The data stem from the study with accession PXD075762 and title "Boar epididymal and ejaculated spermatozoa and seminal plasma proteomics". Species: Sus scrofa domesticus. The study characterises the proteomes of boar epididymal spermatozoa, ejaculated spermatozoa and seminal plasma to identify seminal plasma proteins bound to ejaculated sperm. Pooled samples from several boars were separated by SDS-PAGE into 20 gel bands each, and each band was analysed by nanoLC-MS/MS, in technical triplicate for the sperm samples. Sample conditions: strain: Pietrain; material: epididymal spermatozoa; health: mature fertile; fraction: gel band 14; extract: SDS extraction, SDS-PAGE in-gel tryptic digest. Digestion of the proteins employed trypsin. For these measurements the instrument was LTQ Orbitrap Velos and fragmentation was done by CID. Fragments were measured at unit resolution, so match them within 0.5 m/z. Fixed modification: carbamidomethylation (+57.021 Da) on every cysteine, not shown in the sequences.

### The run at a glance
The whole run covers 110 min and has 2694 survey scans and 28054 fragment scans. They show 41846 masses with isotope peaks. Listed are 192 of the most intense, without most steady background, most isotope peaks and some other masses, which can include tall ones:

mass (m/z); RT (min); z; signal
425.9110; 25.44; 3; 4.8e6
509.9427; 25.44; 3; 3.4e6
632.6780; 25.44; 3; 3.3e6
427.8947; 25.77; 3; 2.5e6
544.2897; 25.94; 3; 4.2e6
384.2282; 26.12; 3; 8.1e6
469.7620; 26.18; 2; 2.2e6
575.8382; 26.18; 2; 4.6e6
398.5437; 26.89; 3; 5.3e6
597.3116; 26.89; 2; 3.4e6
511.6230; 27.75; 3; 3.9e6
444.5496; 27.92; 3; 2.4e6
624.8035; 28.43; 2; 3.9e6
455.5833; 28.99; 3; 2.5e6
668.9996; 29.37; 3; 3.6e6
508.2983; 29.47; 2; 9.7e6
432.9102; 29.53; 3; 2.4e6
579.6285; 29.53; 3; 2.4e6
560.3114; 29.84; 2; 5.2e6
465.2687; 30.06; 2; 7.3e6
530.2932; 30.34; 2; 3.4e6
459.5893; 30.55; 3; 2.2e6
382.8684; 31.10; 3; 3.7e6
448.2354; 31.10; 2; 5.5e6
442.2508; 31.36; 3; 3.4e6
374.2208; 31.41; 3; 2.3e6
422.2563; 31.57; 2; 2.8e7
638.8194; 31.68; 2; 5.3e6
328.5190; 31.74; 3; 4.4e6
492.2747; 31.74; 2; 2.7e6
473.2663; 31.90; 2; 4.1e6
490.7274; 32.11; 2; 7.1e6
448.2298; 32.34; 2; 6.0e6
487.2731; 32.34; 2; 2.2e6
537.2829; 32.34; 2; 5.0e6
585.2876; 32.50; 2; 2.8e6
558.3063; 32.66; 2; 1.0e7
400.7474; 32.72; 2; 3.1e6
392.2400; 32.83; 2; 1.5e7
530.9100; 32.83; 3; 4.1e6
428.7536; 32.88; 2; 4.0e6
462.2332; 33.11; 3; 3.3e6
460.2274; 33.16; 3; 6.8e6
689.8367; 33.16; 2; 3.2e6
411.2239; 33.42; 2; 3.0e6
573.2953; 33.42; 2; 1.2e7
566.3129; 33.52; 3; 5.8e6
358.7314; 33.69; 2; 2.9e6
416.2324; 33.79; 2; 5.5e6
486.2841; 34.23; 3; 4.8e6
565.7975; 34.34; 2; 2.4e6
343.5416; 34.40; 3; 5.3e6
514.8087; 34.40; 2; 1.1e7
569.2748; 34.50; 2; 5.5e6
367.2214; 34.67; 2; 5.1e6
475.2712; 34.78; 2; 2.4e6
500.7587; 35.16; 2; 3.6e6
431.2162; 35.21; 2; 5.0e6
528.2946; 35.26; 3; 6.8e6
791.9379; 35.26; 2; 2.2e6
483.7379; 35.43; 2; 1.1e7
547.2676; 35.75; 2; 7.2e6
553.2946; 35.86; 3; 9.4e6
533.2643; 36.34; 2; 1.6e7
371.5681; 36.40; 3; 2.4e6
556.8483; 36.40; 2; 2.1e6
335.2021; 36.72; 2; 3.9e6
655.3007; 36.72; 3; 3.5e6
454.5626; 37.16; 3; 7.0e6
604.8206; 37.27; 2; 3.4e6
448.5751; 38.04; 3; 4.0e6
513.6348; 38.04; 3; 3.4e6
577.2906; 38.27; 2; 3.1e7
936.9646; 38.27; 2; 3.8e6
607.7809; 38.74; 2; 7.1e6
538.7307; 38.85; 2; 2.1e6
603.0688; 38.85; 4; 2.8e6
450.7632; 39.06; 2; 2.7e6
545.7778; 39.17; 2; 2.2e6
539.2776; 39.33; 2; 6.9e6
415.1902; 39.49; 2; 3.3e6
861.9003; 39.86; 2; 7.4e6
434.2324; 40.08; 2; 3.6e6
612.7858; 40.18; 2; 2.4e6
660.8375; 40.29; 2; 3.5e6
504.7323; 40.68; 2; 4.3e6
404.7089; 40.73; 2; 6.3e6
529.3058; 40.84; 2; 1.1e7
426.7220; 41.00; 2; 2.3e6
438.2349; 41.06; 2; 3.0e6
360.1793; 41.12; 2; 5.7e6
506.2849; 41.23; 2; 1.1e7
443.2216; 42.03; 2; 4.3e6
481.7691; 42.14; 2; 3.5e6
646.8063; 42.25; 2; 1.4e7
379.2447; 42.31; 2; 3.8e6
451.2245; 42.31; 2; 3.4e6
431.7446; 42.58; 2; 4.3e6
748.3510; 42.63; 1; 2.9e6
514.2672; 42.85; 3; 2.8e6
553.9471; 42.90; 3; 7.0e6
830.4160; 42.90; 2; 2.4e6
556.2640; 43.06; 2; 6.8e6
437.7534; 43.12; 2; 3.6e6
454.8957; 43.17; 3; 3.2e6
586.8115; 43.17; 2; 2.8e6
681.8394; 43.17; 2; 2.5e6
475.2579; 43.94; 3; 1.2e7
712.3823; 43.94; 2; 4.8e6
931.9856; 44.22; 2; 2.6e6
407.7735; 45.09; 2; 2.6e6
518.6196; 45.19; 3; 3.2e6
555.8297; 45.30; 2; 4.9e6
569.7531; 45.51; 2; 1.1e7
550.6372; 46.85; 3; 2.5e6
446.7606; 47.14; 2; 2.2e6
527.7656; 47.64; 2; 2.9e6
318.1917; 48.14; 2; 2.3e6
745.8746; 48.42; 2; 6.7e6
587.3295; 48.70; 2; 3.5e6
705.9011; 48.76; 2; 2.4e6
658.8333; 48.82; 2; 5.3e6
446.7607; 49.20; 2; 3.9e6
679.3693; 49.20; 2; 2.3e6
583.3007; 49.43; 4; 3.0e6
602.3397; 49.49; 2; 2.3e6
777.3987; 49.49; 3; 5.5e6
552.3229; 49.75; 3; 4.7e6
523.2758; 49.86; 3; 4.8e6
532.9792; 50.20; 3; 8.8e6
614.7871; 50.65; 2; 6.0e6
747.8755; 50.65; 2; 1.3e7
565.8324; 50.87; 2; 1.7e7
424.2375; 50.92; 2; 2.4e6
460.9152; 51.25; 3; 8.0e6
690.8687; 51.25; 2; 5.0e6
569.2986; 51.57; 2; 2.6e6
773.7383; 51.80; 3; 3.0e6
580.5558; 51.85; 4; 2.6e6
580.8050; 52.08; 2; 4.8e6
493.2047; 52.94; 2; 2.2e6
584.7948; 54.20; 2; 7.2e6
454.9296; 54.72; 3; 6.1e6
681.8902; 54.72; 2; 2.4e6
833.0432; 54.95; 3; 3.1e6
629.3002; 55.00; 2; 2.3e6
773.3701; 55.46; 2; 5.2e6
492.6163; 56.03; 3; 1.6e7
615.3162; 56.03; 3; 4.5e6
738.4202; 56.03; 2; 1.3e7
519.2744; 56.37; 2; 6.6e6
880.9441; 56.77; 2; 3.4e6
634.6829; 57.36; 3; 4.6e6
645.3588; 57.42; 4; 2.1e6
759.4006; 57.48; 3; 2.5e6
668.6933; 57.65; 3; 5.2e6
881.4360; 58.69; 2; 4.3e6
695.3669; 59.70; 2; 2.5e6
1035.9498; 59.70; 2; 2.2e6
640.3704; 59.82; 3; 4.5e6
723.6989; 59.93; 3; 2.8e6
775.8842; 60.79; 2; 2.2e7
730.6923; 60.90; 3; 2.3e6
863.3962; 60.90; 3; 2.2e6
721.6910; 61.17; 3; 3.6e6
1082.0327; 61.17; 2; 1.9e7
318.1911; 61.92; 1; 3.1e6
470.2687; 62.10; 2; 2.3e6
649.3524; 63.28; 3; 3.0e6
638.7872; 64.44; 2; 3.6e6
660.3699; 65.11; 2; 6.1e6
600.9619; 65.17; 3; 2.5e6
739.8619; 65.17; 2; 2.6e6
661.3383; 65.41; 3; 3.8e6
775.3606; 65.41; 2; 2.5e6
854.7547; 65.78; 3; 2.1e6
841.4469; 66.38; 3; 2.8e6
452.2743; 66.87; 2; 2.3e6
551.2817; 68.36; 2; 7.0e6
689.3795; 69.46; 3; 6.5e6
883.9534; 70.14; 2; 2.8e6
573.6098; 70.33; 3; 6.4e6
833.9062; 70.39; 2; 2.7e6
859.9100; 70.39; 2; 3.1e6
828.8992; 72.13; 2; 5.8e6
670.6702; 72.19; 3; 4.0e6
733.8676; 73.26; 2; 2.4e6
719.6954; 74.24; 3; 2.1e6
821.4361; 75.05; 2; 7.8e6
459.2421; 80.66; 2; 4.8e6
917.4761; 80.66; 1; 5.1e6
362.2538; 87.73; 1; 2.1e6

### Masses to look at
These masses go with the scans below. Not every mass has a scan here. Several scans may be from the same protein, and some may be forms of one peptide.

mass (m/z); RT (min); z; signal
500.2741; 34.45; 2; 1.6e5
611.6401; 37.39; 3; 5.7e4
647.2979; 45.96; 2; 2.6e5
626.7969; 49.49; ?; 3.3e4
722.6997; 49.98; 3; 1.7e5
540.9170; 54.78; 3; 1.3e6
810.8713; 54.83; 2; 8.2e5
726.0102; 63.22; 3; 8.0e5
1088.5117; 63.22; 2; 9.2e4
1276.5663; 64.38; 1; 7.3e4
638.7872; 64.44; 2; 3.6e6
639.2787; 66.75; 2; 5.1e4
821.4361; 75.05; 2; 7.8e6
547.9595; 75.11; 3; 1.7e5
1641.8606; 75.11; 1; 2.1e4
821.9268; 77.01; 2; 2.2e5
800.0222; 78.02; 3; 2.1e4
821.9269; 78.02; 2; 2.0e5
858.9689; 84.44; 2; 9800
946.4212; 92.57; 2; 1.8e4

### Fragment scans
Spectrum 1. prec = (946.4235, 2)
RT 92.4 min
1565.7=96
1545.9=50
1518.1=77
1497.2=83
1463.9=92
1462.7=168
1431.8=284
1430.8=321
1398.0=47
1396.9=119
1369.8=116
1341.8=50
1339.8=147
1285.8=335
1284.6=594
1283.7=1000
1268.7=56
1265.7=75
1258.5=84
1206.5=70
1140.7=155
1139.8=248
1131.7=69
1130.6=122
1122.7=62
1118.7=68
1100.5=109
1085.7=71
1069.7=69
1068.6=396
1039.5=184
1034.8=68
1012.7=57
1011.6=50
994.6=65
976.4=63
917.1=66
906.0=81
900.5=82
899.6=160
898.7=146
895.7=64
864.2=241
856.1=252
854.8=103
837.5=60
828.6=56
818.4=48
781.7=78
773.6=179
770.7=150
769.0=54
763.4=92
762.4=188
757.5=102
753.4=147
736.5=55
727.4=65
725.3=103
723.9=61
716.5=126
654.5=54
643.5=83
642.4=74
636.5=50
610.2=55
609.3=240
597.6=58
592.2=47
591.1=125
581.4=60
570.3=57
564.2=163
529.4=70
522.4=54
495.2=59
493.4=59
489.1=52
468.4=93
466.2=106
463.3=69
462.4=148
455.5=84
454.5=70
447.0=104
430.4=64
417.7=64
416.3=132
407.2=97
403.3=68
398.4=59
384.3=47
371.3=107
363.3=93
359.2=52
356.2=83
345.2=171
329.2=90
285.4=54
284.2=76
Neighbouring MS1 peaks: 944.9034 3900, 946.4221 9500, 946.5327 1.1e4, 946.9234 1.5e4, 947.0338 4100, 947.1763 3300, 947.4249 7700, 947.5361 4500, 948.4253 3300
Ion assignments: [(329.2, "y2"), (762.4, "y6"), (1039.5, "y8"), (1283.7, "y10"), (642.4, "y10^2"), (1430.8, "y11"), (363.3, "b3"), (609.3, "b5"), (1130.6, "b9"), (1258.5, "b10"), (1462.7, "b12"), (1265.7, "y10-18"), (345.2, "b3-18"), (1545.9, "b13-18"), (581.4, "a5"), (610.2, "b5 13C"), (763.4, "y6 13C"), (1131.7, "b9 13C"), (1284.6, "y10 13C"), (1431.8, "y11 13C")]
Candidate: DSCVFPFNYKGFTYF
Reliability: high
Source protein: Epididymal sperm-binding protein 1 (ELSPBP1, Q7YR83)

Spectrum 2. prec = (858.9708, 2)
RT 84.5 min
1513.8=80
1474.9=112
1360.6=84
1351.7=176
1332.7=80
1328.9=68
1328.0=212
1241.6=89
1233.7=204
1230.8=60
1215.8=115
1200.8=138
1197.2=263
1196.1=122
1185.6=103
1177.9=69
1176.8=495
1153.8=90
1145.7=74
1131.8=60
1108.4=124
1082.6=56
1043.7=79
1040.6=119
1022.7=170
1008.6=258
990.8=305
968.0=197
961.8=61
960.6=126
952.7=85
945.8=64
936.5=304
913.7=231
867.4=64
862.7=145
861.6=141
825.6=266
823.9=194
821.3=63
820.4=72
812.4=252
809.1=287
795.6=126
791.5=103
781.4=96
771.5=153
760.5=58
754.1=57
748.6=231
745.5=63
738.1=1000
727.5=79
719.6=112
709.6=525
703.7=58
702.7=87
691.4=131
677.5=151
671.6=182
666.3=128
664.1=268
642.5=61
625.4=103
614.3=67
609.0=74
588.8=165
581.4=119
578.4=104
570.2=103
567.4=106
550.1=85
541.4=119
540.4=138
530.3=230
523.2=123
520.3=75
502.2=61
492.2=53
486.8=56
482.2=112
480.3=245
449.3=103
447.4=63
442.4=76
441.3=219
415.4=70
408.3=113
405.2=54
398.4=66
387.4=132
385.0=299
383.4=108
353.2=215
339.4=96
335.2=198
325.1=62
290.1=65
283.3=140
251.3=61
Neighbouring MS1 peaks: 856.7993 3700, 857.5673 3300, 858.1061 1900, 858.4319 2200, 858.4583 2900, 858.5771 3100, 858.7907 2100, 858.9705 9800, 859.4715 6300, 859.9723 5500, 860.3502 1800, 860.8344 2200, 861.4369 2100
Ion assignments: [(530.3, "y5"), (677.5, "y6"), (748.6, "y7"), (861.6, "y8"), (1008.6, "y9"), (540.4, "y10^2"), (1176.8, "y11"), (1233.7, "y12"), (1474.9, "y15"), (738.1, "y15^2"), (1040.6, "b11"), (441.3, "y4-18"), (691.4, "b8-18"), (1022.7, "b11-18"), (1230.8, "a13"), (709.6, "y14^2 or b8"), (1177.9, "y11 13C")]
Candidate: LEGPSGPAFLAFAQALK
Reliability: high
Source protein: T-complex protein 1 subunit theta-like 2 (A0A8D0VBD6)

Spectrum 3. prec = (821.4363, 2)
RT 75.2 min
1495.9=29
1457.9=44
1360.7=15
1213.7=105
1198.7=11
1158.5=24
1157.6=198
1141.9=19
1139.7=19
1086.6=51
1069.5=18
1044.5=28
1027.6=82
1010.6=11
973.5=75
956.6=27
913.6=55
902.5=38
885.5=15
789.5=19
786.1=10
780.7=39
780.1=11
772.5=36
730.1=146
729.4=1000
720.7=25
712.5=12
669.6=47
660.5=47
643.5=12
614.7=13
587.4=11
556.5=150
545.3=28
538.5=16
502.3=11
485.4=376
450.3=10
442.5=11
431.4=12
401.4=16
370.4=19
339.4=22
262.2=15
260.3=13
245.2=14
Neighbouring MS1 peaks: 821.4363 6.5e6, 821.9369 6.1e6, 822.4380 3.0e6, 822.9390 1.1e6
Ion assignments: [(260.3, "y2"), (485.4, "y4"), (556.5, "y5"), (669.6, "y6"), (913.6, "y8"), (1027.6, "y9"), (1213.7, "y10"), (1457.9, "y12"), (729.4, "b6"), (973.5, "b8"), (1086.6, "b9"), (1157.6, "b10"), (1495.9, "b13"), (712.5, "b6-17"), (956.6, "b8-17"), (1158.5, "b10 13C")]
Candidate: ALPFWNDEIAPQIK
Reliability: high
Source protein: Phosphoglycerate mutase (PGAM2, B5KJG2)

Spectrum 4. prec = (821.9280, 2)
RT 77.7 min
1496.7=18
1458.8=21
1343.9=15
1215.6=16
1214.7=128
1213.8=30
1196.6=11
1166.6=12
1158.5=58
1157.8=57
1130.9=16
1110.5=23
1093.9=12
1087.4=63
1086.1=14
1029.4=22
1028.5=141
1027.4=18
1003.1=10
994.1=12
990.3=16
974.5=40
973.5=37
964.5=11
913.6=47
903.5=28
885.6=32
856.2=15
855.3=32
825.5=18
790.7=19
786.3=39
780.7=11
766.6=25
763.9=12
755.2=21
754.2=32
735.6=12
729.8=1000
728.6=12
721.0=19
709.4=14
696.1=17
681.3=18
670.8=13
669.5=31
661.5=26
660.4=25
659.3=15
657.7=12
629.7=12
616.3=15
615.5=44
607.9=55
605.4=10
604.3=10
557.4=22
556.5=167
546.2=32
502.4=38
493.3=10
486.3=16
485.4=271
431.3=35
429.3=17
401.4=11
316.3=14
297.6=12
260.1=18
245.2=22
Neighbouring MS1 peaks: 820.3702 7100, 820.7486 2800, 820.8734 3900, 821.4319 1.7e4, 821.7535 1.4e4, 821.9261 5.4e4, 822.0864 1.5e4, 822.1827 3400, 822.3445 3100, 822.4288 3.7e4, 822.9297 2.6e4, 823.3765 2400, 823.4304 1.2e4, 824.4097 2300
Relative to scan 3, the neutral mass is about 0.98 Da heavier. Recurring here: scan 3's y4, y5, y6 and y8.
Ion assignments: [(485.4, "y4"), (556.5, "y5"), (669.5, "y6"), (913.6, "y8"), (1028.5, "y9"), (1214.7, "y10"), (607.9, "y10^2"), (1458.8, "y12"), (729.8, "y12^2"), (615.5, "b5"), (974.5, "b8"), (1158.5, "b10"), (486.3, "y4 13C"), (557.4, "y5 13C"), (616.3, "b5 13C"), (1029.4, "y9 13C"), (1215.6, "y10 13C")]
Candidate: ALPFWN(+0.98)DEIAPQIK
Reliability: high
Source protein: Phosphoglycerate mutase (PGAM2, B5KJG2)

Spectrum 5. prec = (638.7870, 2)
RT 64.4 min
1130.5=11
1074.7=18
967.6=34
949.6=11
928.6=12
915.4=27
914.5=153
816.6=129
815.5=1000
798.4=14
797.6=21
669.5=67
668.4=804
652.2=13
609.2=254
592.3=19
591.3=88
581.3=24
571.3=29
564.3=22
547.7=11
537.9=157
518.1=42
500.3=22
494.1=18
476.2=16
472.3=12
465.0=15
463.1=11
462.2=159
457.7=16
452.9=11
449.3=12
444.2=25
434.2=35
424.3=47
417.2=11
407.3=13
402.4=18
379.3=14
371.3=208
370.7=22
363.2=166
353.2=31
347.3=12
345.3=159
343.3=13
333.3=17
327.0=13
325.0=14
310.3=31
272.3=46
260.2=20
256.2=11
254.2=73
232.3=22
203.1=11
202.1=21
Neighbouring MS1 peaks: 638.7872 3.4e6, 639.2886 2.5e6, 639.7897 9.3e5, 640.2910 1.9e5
Against scan 1, the neutral mass is about 615.27 Da lighter. The peaks in common include scan 1's b3 and b5. Shifted by that mass: that scan's y8 to 424.3 (y3 here), y10 to 668.4 (y5 here), y11 to 815.5 (y6 here).
Ion assignments: [(310.3, "y2"), (424.3, "y3"), (571.3, "y4"), (668.4, "y5"), (815.5, "y6"), (914.5, "y7"), (537.9, "y8^2"), (363.2, "b3"), (462.2, "b4"), (609.2, "b5"), (967.6, "b8"), (345.3, "b3-18"), (444.2, "b4-18"), (591.3, "b5-18"), (434.2, "a4"), (463.1, "b4 13C"), (592.3, "b5-18 13C"), (669.5, "y5 13C"), (816.6, "y6 13C"), (915.4, "y7 13C")]
Candidate: DSCVFPFNYK
Reliability: high
Source protein: Epididymal sperm-binding protein 1 (ELSPBP1, Q7YR83)

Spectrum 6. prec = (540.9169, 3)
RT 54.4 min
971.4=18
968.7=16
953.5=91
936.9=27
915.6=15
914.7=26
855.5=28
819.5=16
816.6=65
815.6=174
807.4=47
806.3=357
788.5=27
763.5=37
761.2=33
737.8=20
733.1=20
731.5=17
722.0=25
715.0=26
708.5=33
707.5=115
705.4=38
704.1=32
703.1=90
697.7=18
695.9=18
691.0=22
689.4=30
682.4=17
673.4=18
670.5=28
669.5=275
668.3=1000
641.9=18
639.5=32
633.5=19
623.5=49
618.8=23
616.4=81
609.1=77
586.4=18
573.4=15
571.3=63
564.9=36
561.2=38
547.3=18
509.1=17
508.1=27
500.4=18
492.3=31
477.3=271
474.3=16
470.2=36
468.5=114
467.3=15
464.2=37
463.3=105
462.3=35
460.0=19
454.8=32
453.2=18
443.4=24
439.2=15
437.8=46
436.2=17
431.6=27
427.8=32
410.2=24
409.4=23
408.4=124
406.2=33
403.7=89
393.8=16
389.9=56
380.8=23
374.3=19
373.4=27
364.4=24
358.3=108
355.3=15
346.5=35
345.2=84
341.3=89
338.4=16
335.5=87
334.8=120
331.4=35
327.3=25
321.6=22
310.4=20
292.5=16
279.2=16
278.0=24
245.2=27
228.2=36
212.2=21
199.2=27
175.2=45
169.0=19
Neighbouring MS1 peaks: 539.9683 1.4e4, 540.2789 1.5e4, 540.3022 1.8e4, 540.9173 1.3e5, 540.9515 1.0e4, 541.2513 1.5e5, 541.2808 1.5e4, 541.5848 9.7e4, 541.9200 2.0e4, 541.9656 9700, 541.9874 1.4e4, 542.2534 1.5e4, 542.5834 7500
Against scan 5, this peptide measures about 344.17 Da heavier. Shared peaks include scan 5's y4, y5, y6 and y7. Shifted by that mass: scan 5's b4 to 806.3 (b7 here), b5 to 953.5 (b8 here).
Ion assignments: [(571.3, "y4"), (668.3, "y5"), (334.8, "y5^2"), (815.6, "y6"), (408.4, "y6^2"), (914.7, "y7"), (703.1, "y11^2"), (345.2, "b3"), (806.3, "b7"), (403.7, "b7^2"), (953.5, "b8"), (477.3, "b8^2"), (406.2, "y3-18"), (468.5, "b8-18^2"), (669.5, "y5 13C"), (807.4, "b7 13C"), (816.6, "y6 13C"), (915.6, "y7 13C")]
Candidate: DTKDSCVFPFNYK
Reliability: high
Source protein: Epididymal sperm-binding protein 1 (ELSPBP1, Q7YR83)

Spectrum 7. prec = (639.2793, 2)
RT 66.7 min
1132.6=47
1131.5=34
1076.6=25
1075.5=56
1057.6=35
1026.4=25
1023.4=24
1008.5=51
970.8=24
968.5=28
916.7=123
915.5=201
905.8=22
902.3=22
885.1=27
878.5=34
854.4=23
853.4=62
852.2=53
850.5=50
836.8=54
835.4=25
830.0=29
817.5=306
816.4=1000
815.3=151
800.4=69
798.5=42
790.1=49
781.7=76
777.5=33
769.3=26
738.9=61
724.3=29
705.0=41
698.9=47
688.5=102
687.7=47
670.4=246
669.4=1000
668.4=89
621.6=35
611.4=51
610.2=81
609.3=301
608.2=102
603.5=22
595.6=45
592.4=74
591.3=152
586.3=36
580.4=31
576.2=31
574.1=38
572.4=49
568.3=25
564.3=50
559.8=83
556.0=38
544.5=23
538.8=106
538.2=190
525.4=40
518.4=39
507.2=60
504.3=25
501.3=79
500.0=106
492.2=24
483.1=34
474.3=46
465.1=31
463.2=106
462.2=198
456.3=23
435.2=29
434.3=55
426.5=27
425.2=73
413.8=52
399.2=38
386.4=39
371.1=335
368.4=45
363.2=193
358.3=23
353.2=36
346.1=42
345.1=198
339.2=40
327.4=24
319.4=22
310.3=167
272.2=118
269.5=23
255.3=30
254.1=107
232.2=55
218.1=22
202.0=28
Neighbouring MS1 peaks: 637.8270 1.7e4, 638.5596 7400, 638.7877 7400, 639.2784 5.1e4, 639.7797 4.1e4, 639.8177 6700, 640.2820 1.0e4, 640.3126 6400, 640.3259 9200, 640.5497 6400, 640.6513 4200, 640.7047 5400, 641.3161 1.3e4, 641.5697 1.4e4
Against scan 5, the neutral mass is about 0.98 Da heavier. Recurring here: that scan's b3, b4, b5, y2 and y8^2.
Ion assignments: [(310.3, "y2"), (425.2, "y3"), (572.4, "y4"), (669.4, "y5"), (816.4, "y6"), (915.5, "y7"), (1075.5, "y8"), (538.2, "y8^2"), (363.2, "b3"), (462.2, "b4"), (609.3, "b5"), (853.4, "b7"), (968.5, "b8"), (1131.5, "b9"), (345.1, "b3-18"), (591.3, "b5-18"), (835.4, "b7-18"), (434.3, "a4"), (592.4, "b5-18 13C"), (610.2, "b5 13C"), (670.4, "y5 13C"), (817.5, "y6 13C"), (854.4, "b7 13C"), (916.7, "y7 13C"), (1076.6, "y8 13C")]
Candidate: DSCVFPFN(+0.98)YK
Reliability: high
Source protein: Epididymal sperm-binding protein 1 (ELSPBP1, Q7YR83)

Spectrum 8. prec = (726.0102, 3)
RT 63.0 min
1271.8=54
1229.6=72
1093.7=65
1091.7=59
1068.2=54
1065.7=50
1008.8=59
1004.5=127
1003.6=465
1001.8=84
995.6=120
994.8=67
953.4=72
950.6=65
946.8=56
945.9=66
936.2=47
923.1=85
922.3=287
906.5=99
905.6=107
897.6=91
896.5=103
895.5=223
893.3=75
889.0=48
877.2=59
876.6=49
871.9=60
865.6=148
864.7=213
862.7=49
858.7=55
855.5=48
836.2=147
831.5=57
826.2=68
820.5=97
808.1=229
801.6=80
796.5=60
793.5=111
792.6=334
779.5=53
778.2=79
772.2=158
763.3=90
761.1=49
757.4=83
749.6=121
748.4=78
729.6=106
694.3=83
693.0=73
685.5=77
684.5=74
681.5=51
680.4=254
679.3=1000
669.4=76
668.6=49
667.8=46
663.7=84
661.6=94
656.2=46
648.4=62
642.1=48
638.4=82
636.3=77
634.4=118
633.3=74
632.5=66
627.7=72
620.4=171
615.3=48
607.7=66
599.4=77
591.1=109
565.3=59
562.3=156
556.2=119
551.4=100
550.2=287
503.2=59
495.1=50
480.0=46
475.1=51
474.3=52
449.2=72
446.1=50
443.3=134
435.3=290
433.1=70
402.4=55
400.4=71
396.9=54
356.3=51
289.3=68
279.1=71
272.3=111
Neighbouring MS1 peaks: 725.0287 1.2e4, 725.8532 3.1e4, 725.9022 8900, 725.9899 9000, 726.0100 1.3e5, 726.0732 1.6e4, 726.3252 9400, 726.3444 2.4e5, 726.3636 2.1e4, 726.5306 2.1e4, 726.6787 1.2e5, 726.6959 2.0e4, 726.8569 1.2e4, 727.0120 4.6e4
Ion assignments: [(272.3, "y2"), (435.3, "y3"), (550.2, "y4"), (792.6, "y6"), (905.6, "y7"), (1065.7, "y8"), (772.2, "y11^2"), (836.2, "y12^2"), (864.7, "y13^2"), (922.3, "y14^2"), (1003.6, "y15^2"), (449.2, "b4"), (634.4, "b6"), (820.5, "b7"), (556.2, "b9^2"), (636.3, "b10^2"), (693.0, "b11^2"), (749.6, "b12^2"), (1001.8, "b16^2"), (679.3, "y5 or y10^2"), (551.4, "y4 13C"), (793.5, "y6 13C")]
Candidate: AVYDGQWKYCLIEDYPR
Reliability: high
Source protein: Epididymal sperm-binding protein 1 (ELSPBP1, Q7YR83)

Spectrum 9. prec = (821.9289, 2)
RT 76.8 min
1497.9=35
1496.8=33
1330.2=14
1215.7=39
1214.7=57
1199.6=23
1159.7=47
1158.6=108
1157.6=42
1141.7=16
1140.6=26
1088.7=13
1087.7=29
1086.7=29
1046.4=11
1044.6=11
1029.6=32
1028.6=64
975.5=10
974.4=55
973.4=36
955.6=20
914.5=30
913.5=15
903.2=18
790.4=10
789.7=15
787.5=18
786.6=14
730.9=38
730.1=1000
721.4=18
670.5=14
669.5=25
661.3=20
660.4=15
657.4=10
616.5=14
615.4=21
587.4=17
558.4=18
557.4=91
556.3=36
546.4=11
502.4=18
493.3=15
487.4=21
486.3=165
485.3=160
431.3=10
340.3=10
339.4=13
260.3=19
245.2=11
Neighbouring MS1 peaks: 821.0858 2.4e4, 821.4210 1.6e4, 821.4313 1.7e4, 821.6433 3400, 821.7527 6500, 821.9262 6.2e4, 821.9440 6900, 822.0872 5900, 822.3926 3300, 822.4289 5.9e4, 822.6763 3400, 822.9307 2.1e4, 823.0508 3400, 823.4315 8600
Same precursor as scan 4. A modification may sit on another residue here, which would move the fragments between the two sites. The peaks in common include that scan's b5, y9, y10 and y12^2.
Ion assignments: [(260.3, "y2"), (486.3, "y4"), (557.4, "y5"), (914.5, "y8"), (1028.6, "y9"), (1214.7, "y10"), (730.1, "y12^2"), (615.4, "b5"), (973.4, "b8"), (1086.7, "b9"), (1157.6, "b10"), (1496.8, "b13"), (1140.6, "b10-17"), (487.4, "y4 13C"), (558.4, "y5 13C"), (1029.6, "y9 13C"), (1141.7, "b10-17 13C"), (1215.7, "y10 13C"), (1497.9, "b13 13C")]
Candidate: ALPFWNDEIAPQ(+0.98)IK
Reliability: medium
Source protein: Phosphoglycerate mutase (PGAM2, B5KJG2), if the peptide is right

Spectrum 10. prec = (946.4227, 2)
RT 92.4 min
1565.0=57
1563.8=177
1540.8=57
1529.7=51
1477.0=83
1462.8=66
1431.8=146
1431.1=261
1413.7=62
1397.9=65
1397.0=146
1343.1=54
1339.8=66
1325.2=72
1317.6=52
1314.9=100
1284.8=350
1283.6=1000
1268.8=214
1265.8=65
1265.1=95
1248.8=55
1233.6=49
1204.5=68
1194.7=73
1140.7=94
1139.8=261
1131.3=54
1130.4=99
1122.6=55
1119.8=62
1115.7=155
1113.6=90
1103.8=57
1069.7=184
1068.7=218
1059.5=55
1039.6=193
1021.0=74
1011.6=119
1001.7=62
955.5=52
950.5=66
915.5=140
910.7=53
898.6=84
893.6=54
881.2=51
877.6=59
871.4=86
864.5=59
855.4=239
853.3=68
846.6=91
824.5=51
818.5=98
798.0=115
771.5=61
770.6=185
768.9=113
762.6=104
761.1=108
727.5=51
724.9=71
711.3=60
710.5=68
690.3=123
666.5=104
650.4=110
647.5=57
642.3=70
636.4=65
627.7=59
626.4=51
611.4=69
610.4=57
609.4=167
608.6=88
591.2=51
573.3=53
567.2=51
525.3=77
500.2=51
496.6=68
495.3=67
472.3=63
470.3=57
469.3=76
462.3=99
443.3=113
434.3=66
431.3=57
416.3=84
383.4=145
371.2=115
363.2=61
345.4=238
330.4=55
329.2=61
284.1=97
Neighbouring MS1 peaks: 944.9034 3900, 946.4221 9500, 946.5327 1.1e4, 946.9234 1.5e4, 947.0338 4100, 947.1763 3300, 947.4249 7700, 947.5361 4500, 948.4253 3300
Same precursor as scan 1 and at about the same time. Shared peaks include that scan's b3, b5, b9, b12, y2, y6, y8 and y10.
Ion assignments: [(329.2, "y2"), (762.6, "y6"), (1039.6, "y8"), (1283.6, "y10"), (363.2, "b3"), (462.3, "b4"), (609.4, "b5"), (853.3, "b7"), (1130.4, "b9"), (1462.8, "b12"), (1563.8, "b13"), (1265.8, "y10-18"), (1413.7, "y11-17"), (950.5, "b8-17"), (1113.6, "b9-17"), (434.3, "a4"), (610.4, "b5 13C"), (1131.3, "b9 13C"), (1284.8, "y10 13C")]
Candidate: DSCVFPFNYKGFTYF
Reliability: high
Source protein: Epididymal sperm-binding protein 1 (ELSPBP1, Q7YR83)

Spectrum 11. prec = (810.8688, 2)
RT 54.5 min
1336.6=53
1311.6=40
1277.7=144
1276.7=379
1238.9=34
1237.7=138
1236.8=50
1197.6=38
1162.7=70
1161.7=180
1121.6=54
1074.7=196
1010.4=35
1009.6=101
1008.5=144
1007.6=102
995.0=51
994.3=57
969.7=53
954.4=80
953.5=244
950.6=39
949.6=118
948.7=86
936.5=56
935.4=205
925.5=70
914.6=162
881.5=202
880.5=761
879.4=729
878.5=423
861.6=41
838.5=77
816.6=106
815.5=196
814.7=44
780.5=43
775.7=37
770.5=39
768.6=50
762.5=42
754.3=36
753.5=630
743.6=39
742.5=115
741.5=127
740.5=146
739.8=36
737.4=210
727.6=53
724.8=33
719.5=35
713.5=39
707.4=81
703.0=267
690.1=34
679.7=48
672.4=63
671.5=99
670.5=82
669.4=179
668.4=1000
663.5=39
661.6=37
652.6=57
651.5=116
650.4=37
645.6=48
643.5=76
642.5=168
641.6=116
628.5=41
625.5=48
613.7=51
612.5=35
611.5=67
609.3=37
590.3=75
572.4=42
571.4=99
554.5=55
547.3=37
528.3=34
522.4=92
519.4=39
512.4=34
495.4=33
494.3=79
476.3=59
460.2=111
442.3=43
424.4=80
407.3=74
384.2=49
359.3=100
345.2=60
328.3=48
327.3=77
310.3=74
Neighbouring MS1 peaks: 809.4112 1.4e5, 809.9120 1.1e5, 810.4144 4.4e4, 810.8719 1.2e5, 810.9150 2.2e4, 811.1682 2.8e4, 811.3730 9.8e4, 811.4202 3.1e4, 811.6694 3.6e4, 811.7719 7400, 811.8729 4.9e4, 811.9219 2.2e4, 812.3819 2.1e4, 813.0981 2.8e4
Same neutral mass as scan 6, in a different charge state and at about the same time. Recurring here: scan 6's b8, y4, y5, y6, y7 and y11^2.
Ion assignments: [(310.3, "y2"), (424.4, "y3"), (571.4, "y4"), (668.4, "y5"), (815.5, "y6"), (914.6, "y7"), (1074.7, "y8"), (1161.7, "y9"), (1276.7, "y10"), (703.0, "y11^2"), (753.5, "y12^2"), (460.2, "b4"), (547.3, "b5"), (707.4, "b6"), (953.5, "b8"), (1197.6, "b10"), (1311.6, "b11"), (407.3, "y3-17"), (651.5, "y5-17"), (327.3, "b3-18"), (442.3, "b4-18"), (935.4, "b8-18"), (519.4, "a5"), (572.4, "y4 13C"), (652.6, "y5-17 13C"), (669.4, "y5 13C"), (816.6, "y6 13C"), (954.4, "b8 13C"), (1162.7, "y9 13C"), (1277.7, "y10 13C")]
Candidate: DTKDSCVFPFNYK
Reliability: high
Source protein: Epididymal sperm-binding protein 1 (ELSPBP1, Q7YR83)

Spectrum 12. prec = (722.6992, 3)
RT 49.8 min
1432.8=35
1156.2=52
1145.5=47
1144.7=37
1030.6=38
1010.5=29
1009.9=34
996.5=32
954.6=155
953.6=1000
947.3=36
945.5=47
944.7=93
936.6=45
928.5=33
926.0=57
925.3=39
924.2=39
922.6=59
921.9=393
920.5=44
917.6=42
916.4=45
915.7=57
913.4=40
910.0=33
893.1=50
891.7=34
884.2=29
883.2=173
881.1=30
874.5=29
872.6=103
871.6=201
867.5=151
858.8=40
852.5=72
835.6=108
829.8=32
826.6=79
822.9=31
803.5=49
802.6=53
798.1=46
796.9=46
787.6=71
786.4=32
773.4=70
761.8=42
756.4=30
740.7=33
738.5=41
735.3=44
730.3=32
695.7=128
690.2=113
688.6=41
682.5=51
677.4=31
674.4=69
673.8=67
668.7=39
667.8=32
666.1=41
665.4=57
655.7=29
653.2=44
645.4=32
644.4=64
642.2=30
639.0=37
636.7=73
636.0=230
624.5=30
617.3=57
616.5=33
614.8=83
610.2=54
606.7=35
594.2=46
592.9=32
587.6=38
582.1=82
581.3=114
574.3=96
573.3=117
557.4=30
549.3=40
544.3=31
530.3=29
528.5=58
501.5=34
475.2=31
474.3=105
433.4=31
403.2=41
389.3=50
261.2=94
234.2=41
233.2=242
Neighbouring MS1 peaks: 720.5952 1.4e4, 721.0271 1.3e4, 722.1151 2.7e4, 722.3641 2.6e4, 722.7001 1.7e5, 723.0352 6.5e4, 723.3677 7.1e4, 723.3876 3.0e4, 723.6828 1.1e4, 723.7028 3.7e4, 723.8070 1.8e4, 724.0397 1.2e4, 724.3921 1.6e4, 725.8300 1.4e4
Ion assignments: [(403.2, "y4"), (474.3, "y5"), (573.3, "y6"), (644.4, "y7"), (773.4, "y8"), (920.5, "y9"), (738.5, "y14^2"), (867.5, "y16^2"), (953.6, "y18^2"), (636.0, "y18^3"), (261.2, "b2"), (944.7, "y18-18^2"), (544.3, "b5-18"), (614.8, "b11-18^2"), (233.2, "a2"), (475.2, "y5 13C"), (645.4, "y7 13C")]
Candidate: FLGDEETVRKAM(+15.99)EAVAAQGK
Reliability: high
Source protein: Phosphoglycerate mutase (PGAM2, B5KJG2)

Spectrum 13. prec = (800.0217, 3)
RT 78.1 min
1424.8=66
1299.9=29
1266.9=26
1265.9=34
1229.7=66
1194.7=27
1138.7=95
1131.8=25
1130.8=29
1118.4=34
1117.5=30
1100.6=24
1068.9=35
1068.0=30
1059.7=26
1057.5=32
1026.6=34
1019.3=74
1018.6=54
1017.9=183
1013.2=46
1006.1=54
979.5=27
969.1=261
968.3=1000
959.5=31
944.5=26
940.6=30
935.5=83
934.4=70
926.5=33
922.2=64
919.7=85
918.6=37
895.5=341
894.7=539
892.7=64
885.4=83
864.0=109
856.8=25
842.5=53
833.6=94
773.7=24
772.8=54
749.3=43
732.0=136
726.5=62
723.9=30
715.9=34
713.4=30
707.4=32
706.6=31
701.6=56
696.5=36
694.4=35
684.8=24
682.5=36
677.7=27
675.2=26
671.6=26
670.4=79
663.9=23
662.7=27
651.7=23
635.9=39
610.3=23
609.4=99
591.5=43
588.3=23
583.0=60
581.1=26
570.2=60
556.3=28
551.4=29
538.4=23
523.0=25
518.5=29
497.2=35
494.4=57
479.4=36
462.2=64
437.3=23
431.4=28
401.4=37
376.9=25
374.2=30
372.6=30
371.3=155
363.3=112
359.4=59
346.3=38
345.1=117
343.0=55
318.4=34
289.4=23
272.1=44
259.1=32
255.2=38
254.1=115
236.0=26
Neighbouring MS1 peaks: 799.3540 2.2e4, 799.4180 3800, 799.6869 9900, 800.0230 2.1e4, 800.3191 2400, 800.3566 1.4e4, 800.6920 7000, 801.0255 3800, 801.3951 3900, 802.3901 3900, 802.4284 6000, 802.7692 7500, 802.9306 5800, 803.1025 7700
Ion assignments: [(670.4, "y5"), (833.6, "y6"), (1138.7, "y9"), (894.7, "y14^2"), (968.3, "y15^2"), (1017.9, "y16^2"), (363.3, "b3"), (462.2, "b4"), (609.4, "b5"), (732.0, "b12^2"), (864.0, "b14^2"), (345.1, "b3-18"), (610.3, "b5 13C"), (671.6, "y5 13C")]
Candidate: DSCVFPFNYKGFTYFSCTR as its M+2 isotope
Reliability: high
Source protein: Epididymal sperm-binding protein 1 (ELSPBP1, Q7YR83)

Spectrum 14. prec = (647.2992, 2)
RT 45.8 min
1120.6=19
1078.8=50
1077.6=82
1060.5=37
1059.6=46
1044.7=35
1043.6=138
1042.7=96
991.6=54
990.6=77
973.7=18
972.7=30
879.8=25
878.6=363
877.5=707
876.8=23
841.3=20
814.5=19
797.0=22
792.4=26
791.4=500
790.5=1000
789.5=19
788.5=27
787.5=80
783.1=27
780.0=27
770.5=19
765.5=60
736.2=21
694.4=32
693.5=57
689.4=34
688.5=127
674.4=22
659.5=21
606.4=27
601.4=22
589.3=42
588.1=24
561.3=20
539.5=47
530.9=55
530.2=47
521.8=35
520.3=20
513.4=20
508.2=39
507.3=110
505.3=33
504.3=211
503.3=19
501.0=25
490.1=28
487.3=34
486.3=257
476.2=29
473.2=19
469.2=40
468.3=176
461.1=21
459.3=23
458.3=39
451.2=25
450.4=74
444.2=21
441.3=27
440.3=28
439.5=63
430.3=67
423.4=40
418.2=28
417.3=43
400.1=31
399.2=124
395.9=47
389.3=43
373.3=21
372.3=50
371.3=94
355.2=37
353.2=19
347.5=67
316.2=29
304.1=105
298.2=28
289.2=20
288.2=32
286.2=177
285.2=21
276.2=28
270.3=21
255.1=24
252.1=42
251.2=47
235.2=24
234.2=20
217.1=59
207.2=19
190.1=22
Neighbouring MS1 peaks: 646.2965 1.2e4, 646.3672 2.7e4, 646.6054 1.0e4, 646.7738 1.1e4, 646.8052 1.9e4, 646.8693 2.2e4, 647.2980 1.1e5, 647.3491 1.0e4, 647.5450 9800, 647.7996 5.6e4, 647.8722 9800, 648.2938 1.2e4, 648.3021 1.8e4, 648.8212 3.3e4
Ion assignments: [(507.3, "y4"), (693.5, "y5"), (790.5, "y6"), (877.5, "y7"), (990.6, "y8"), (1077.6, "y9"), (304.1, "b3"), (417.3, "b4"), (504.3, "b5"), (601.4, "b6"), (787.5, "b7"), (1059.6, "y9-18"), (286.2, "b3-18"), (399.2, "b4-18"), (486.3, "b5-18"), (770.5, "b7-17"), (389.3, "a4"), (400.1, "b4-18 13C"), (505.3, "b5 13C"), (508.2, "y4 13C"), (694.4, "y5 13C"), (788.5, "b7 13C"), (791.4, "y6 13C"), (878.6, "y7 13C"), (991.6, "y8 13C"), (1078.8, "y9 13C")]
Candidate: TN(+0.98)SLSPWCATR
Reliability: fairly high
Source protein: Epididymal sperm-binding protein 1 (ELSPBP1, Q7YR83)

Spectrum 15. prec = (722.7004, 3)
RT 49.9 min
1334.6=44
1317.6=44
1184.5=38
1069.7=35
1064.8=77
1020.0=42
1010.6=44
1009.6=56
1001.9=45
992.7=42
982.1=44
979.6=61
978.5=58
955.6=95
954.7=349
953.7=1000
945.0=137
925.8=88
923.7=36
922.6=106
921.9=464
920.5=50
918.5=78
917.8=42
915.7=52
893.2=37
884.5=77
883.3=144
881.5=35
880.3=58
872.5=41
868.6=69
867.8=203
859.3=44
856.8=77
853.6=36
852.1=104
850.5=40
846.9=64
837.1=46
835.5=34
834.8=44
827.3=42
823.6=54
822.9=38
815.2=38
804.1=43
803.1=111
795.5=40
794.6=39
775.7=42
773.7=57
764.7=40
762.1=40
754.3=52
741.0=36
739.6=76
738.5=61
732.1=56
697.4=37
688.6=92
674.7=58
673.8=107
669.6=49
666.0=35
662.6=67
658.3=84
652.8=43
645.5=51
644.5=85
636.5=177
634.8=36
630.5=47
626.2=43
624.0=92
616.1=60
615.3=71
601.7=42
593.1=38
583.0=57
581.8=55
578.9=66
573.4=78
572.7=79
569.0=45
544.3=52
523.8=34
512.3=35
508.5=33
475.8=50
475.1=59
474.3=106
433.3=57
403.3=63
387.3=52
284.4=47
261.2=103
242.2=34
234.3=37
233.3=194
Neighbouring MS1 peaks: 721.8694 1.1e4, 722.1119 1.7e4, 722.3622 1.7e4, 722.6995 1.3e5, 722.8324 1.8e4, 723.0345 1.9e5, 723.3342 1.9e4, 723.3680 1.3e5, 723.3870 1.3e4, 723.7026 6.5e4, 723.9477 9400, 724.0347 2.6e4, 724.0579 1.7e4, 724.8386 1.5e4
Same precursor as scan 12 and at about the same time. The peaks in common include scan 12's y4, y5, y6, y7, y9, y16^2, y18^2 and y18^3.
Ion assignments: [(403.3, "y4"), (474.3, "y5"), (573.4, "y6"), (644.5, "y7"), (920.5, "y9"), (803.1, "y15^2"), (867.8, "y16^2"), (953.7, "y18^2"), (636.5, "y18^3"), (673.8, "y19^3"), (261.2, "b2"), (433.3, "b4"), (624.0, "b11^2"), (233.3, "a2")]
Candidate: FLGDEETVRKAM(+15.99)EAVAAQGK
Reliability: high
Source protein: Phosphoglycerate mutase (PGAM2, B5KJG2)

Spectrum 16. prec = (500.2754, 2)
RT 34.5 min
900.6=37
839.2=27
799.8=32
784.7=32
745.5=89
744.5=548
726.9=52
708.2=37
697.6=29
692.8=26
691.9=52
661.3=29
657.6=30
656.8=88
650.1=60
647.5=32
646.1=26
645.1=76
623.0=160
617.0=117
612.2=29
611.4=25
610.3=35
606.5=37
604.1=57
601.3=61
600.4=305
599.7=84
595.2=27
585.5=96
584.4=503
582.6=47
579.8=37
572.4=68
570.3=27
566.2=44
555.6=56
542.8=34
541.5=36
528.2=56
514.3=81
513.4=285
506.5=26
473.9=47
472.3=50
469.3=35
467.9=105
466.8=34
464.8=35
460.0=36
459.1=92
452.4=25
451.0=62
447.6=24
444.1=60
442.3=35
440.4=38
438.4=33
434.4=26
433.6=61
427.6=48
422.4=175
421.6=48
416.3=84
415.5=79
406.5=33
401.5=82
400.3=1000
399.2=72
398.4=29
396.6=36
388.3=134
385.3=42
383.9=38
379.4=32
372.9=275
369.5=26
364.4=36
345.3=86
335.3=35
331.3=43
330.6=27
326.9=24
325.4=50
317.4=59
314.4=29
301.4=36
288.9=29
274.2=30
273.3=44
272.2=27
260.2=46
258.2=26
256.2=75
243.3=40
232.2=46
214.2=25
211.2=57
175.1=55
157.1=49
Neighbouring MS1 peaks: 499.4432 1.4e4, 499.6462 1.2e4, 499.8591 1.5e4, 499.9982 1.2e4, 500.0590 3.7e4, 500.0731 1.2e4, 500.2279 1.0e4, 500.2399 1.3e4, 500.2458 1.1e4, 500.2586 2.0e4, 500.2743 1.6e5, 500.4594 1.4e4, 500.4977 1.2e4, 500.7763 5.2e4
Ion assignments: [(175.1, "y1"), (400.3, "y4"), (513.4, "y5"), (584.4, "y6"), (744.5, "y7"), (372.9, "y7^2"), (422.4, "y8^2"), (900.6, "y9"), (157.1, "b2"), (256.2, "b3"), (416.3, "b4"), (600.4, "b6"), (469.3, "b5-18"), (388.3, "a4"), (401.5, "y4 13C"), (514.3, "y5 13C"), (585.5, "y6 13C"), (601.3, "b6 13C"), (745.5, "y7 13C")]
Candidate: VGVCALPGAR
Reliability: high
Source protein: T-complex protein 1 subunit theta-like 2 (A0A8D0VBD6)

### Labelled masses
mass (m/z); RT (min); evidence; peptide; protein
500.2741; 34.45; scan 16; VGVCALPGAR; T-complex protein 1 subunit theta-like 2 (A0A8D0VBD6)
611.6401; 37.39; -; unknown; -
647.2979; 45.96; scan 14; TN(+0.98)SLSPWCATR; ELSPBP1
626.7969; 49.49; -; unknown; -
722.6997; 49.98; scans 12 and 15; FLGDEETVRKAM(+15.99)EAVAAQGK; PGAM2
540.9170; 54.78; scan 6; DTKDSCVFPFNYK; ELSPBP1
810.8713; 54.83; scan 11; DTKDSCVFPFNYK; ELSPBP1
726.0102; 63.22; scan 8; AVYDGQWKYCLIEDYPR; ELSPBP1
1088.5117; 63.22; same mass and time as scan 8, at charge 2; AVYDGQWKYCLIEDYPR; ELSPBP1
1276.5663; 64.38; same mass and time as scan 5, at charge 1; DSCVFPFNYK; ELSPBP1
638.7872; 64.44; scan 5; DSCVFPFNYK; ELSPBP1
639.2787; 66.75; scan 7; DSCVFPFN(+0.98)YK; ELSPBP1
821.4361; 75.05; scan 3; ALPFWNDEIAPQIK; PGAM2
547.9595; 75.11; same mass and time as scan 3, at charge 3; ALPFWNDEIAPQIK; PGAM2
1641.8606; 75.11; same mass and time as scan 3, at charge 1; ALPFWNDEIAPQIK; PGAM2
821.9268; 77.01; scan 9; ALPFWNDEIAPQ(+0.98)IK (uncertain); PGAM2, if the peptide is right
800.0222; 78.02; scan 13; DSCVFPFNYKGFTYFSCTR as its M+2 isotope; ELSPBP1
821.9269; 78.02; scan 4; ALPFWN(+0.98)DEIAPQIK; PGAM2
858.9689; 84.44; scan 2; LEGPSGPAFLAFAQALK; T-complex protein 1 subunit theta-like 2 (A0A8D0VBD6)
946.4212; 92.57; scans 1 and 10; DSCVFPFNYKGFTYF; ELSPBP1

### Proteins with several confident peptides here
- Scans 1, 5, 6, 7, 8, 10, 11, 13 and 14: 6 peptides of Epididymal sperm-binding protein 1 (ELSPBP1, Q7YR83). These scans cover residues 24-73 of its 223 residues.
- Scans 2 and 16: 2 peptides of T-complex protein 1 subunit theta-like 2 (A0A8D0VBD6). These scans cover residues 194-203 and 421-437 of its 546 residues.
- Scans 3, 4, 12 and 15: 2 peptides of Phosphoglycerate mutase (PGAM2, B5KJG2). These scans cover residues 163-176 and 232-251 of its 253 residues. Scan 9 may belong here too.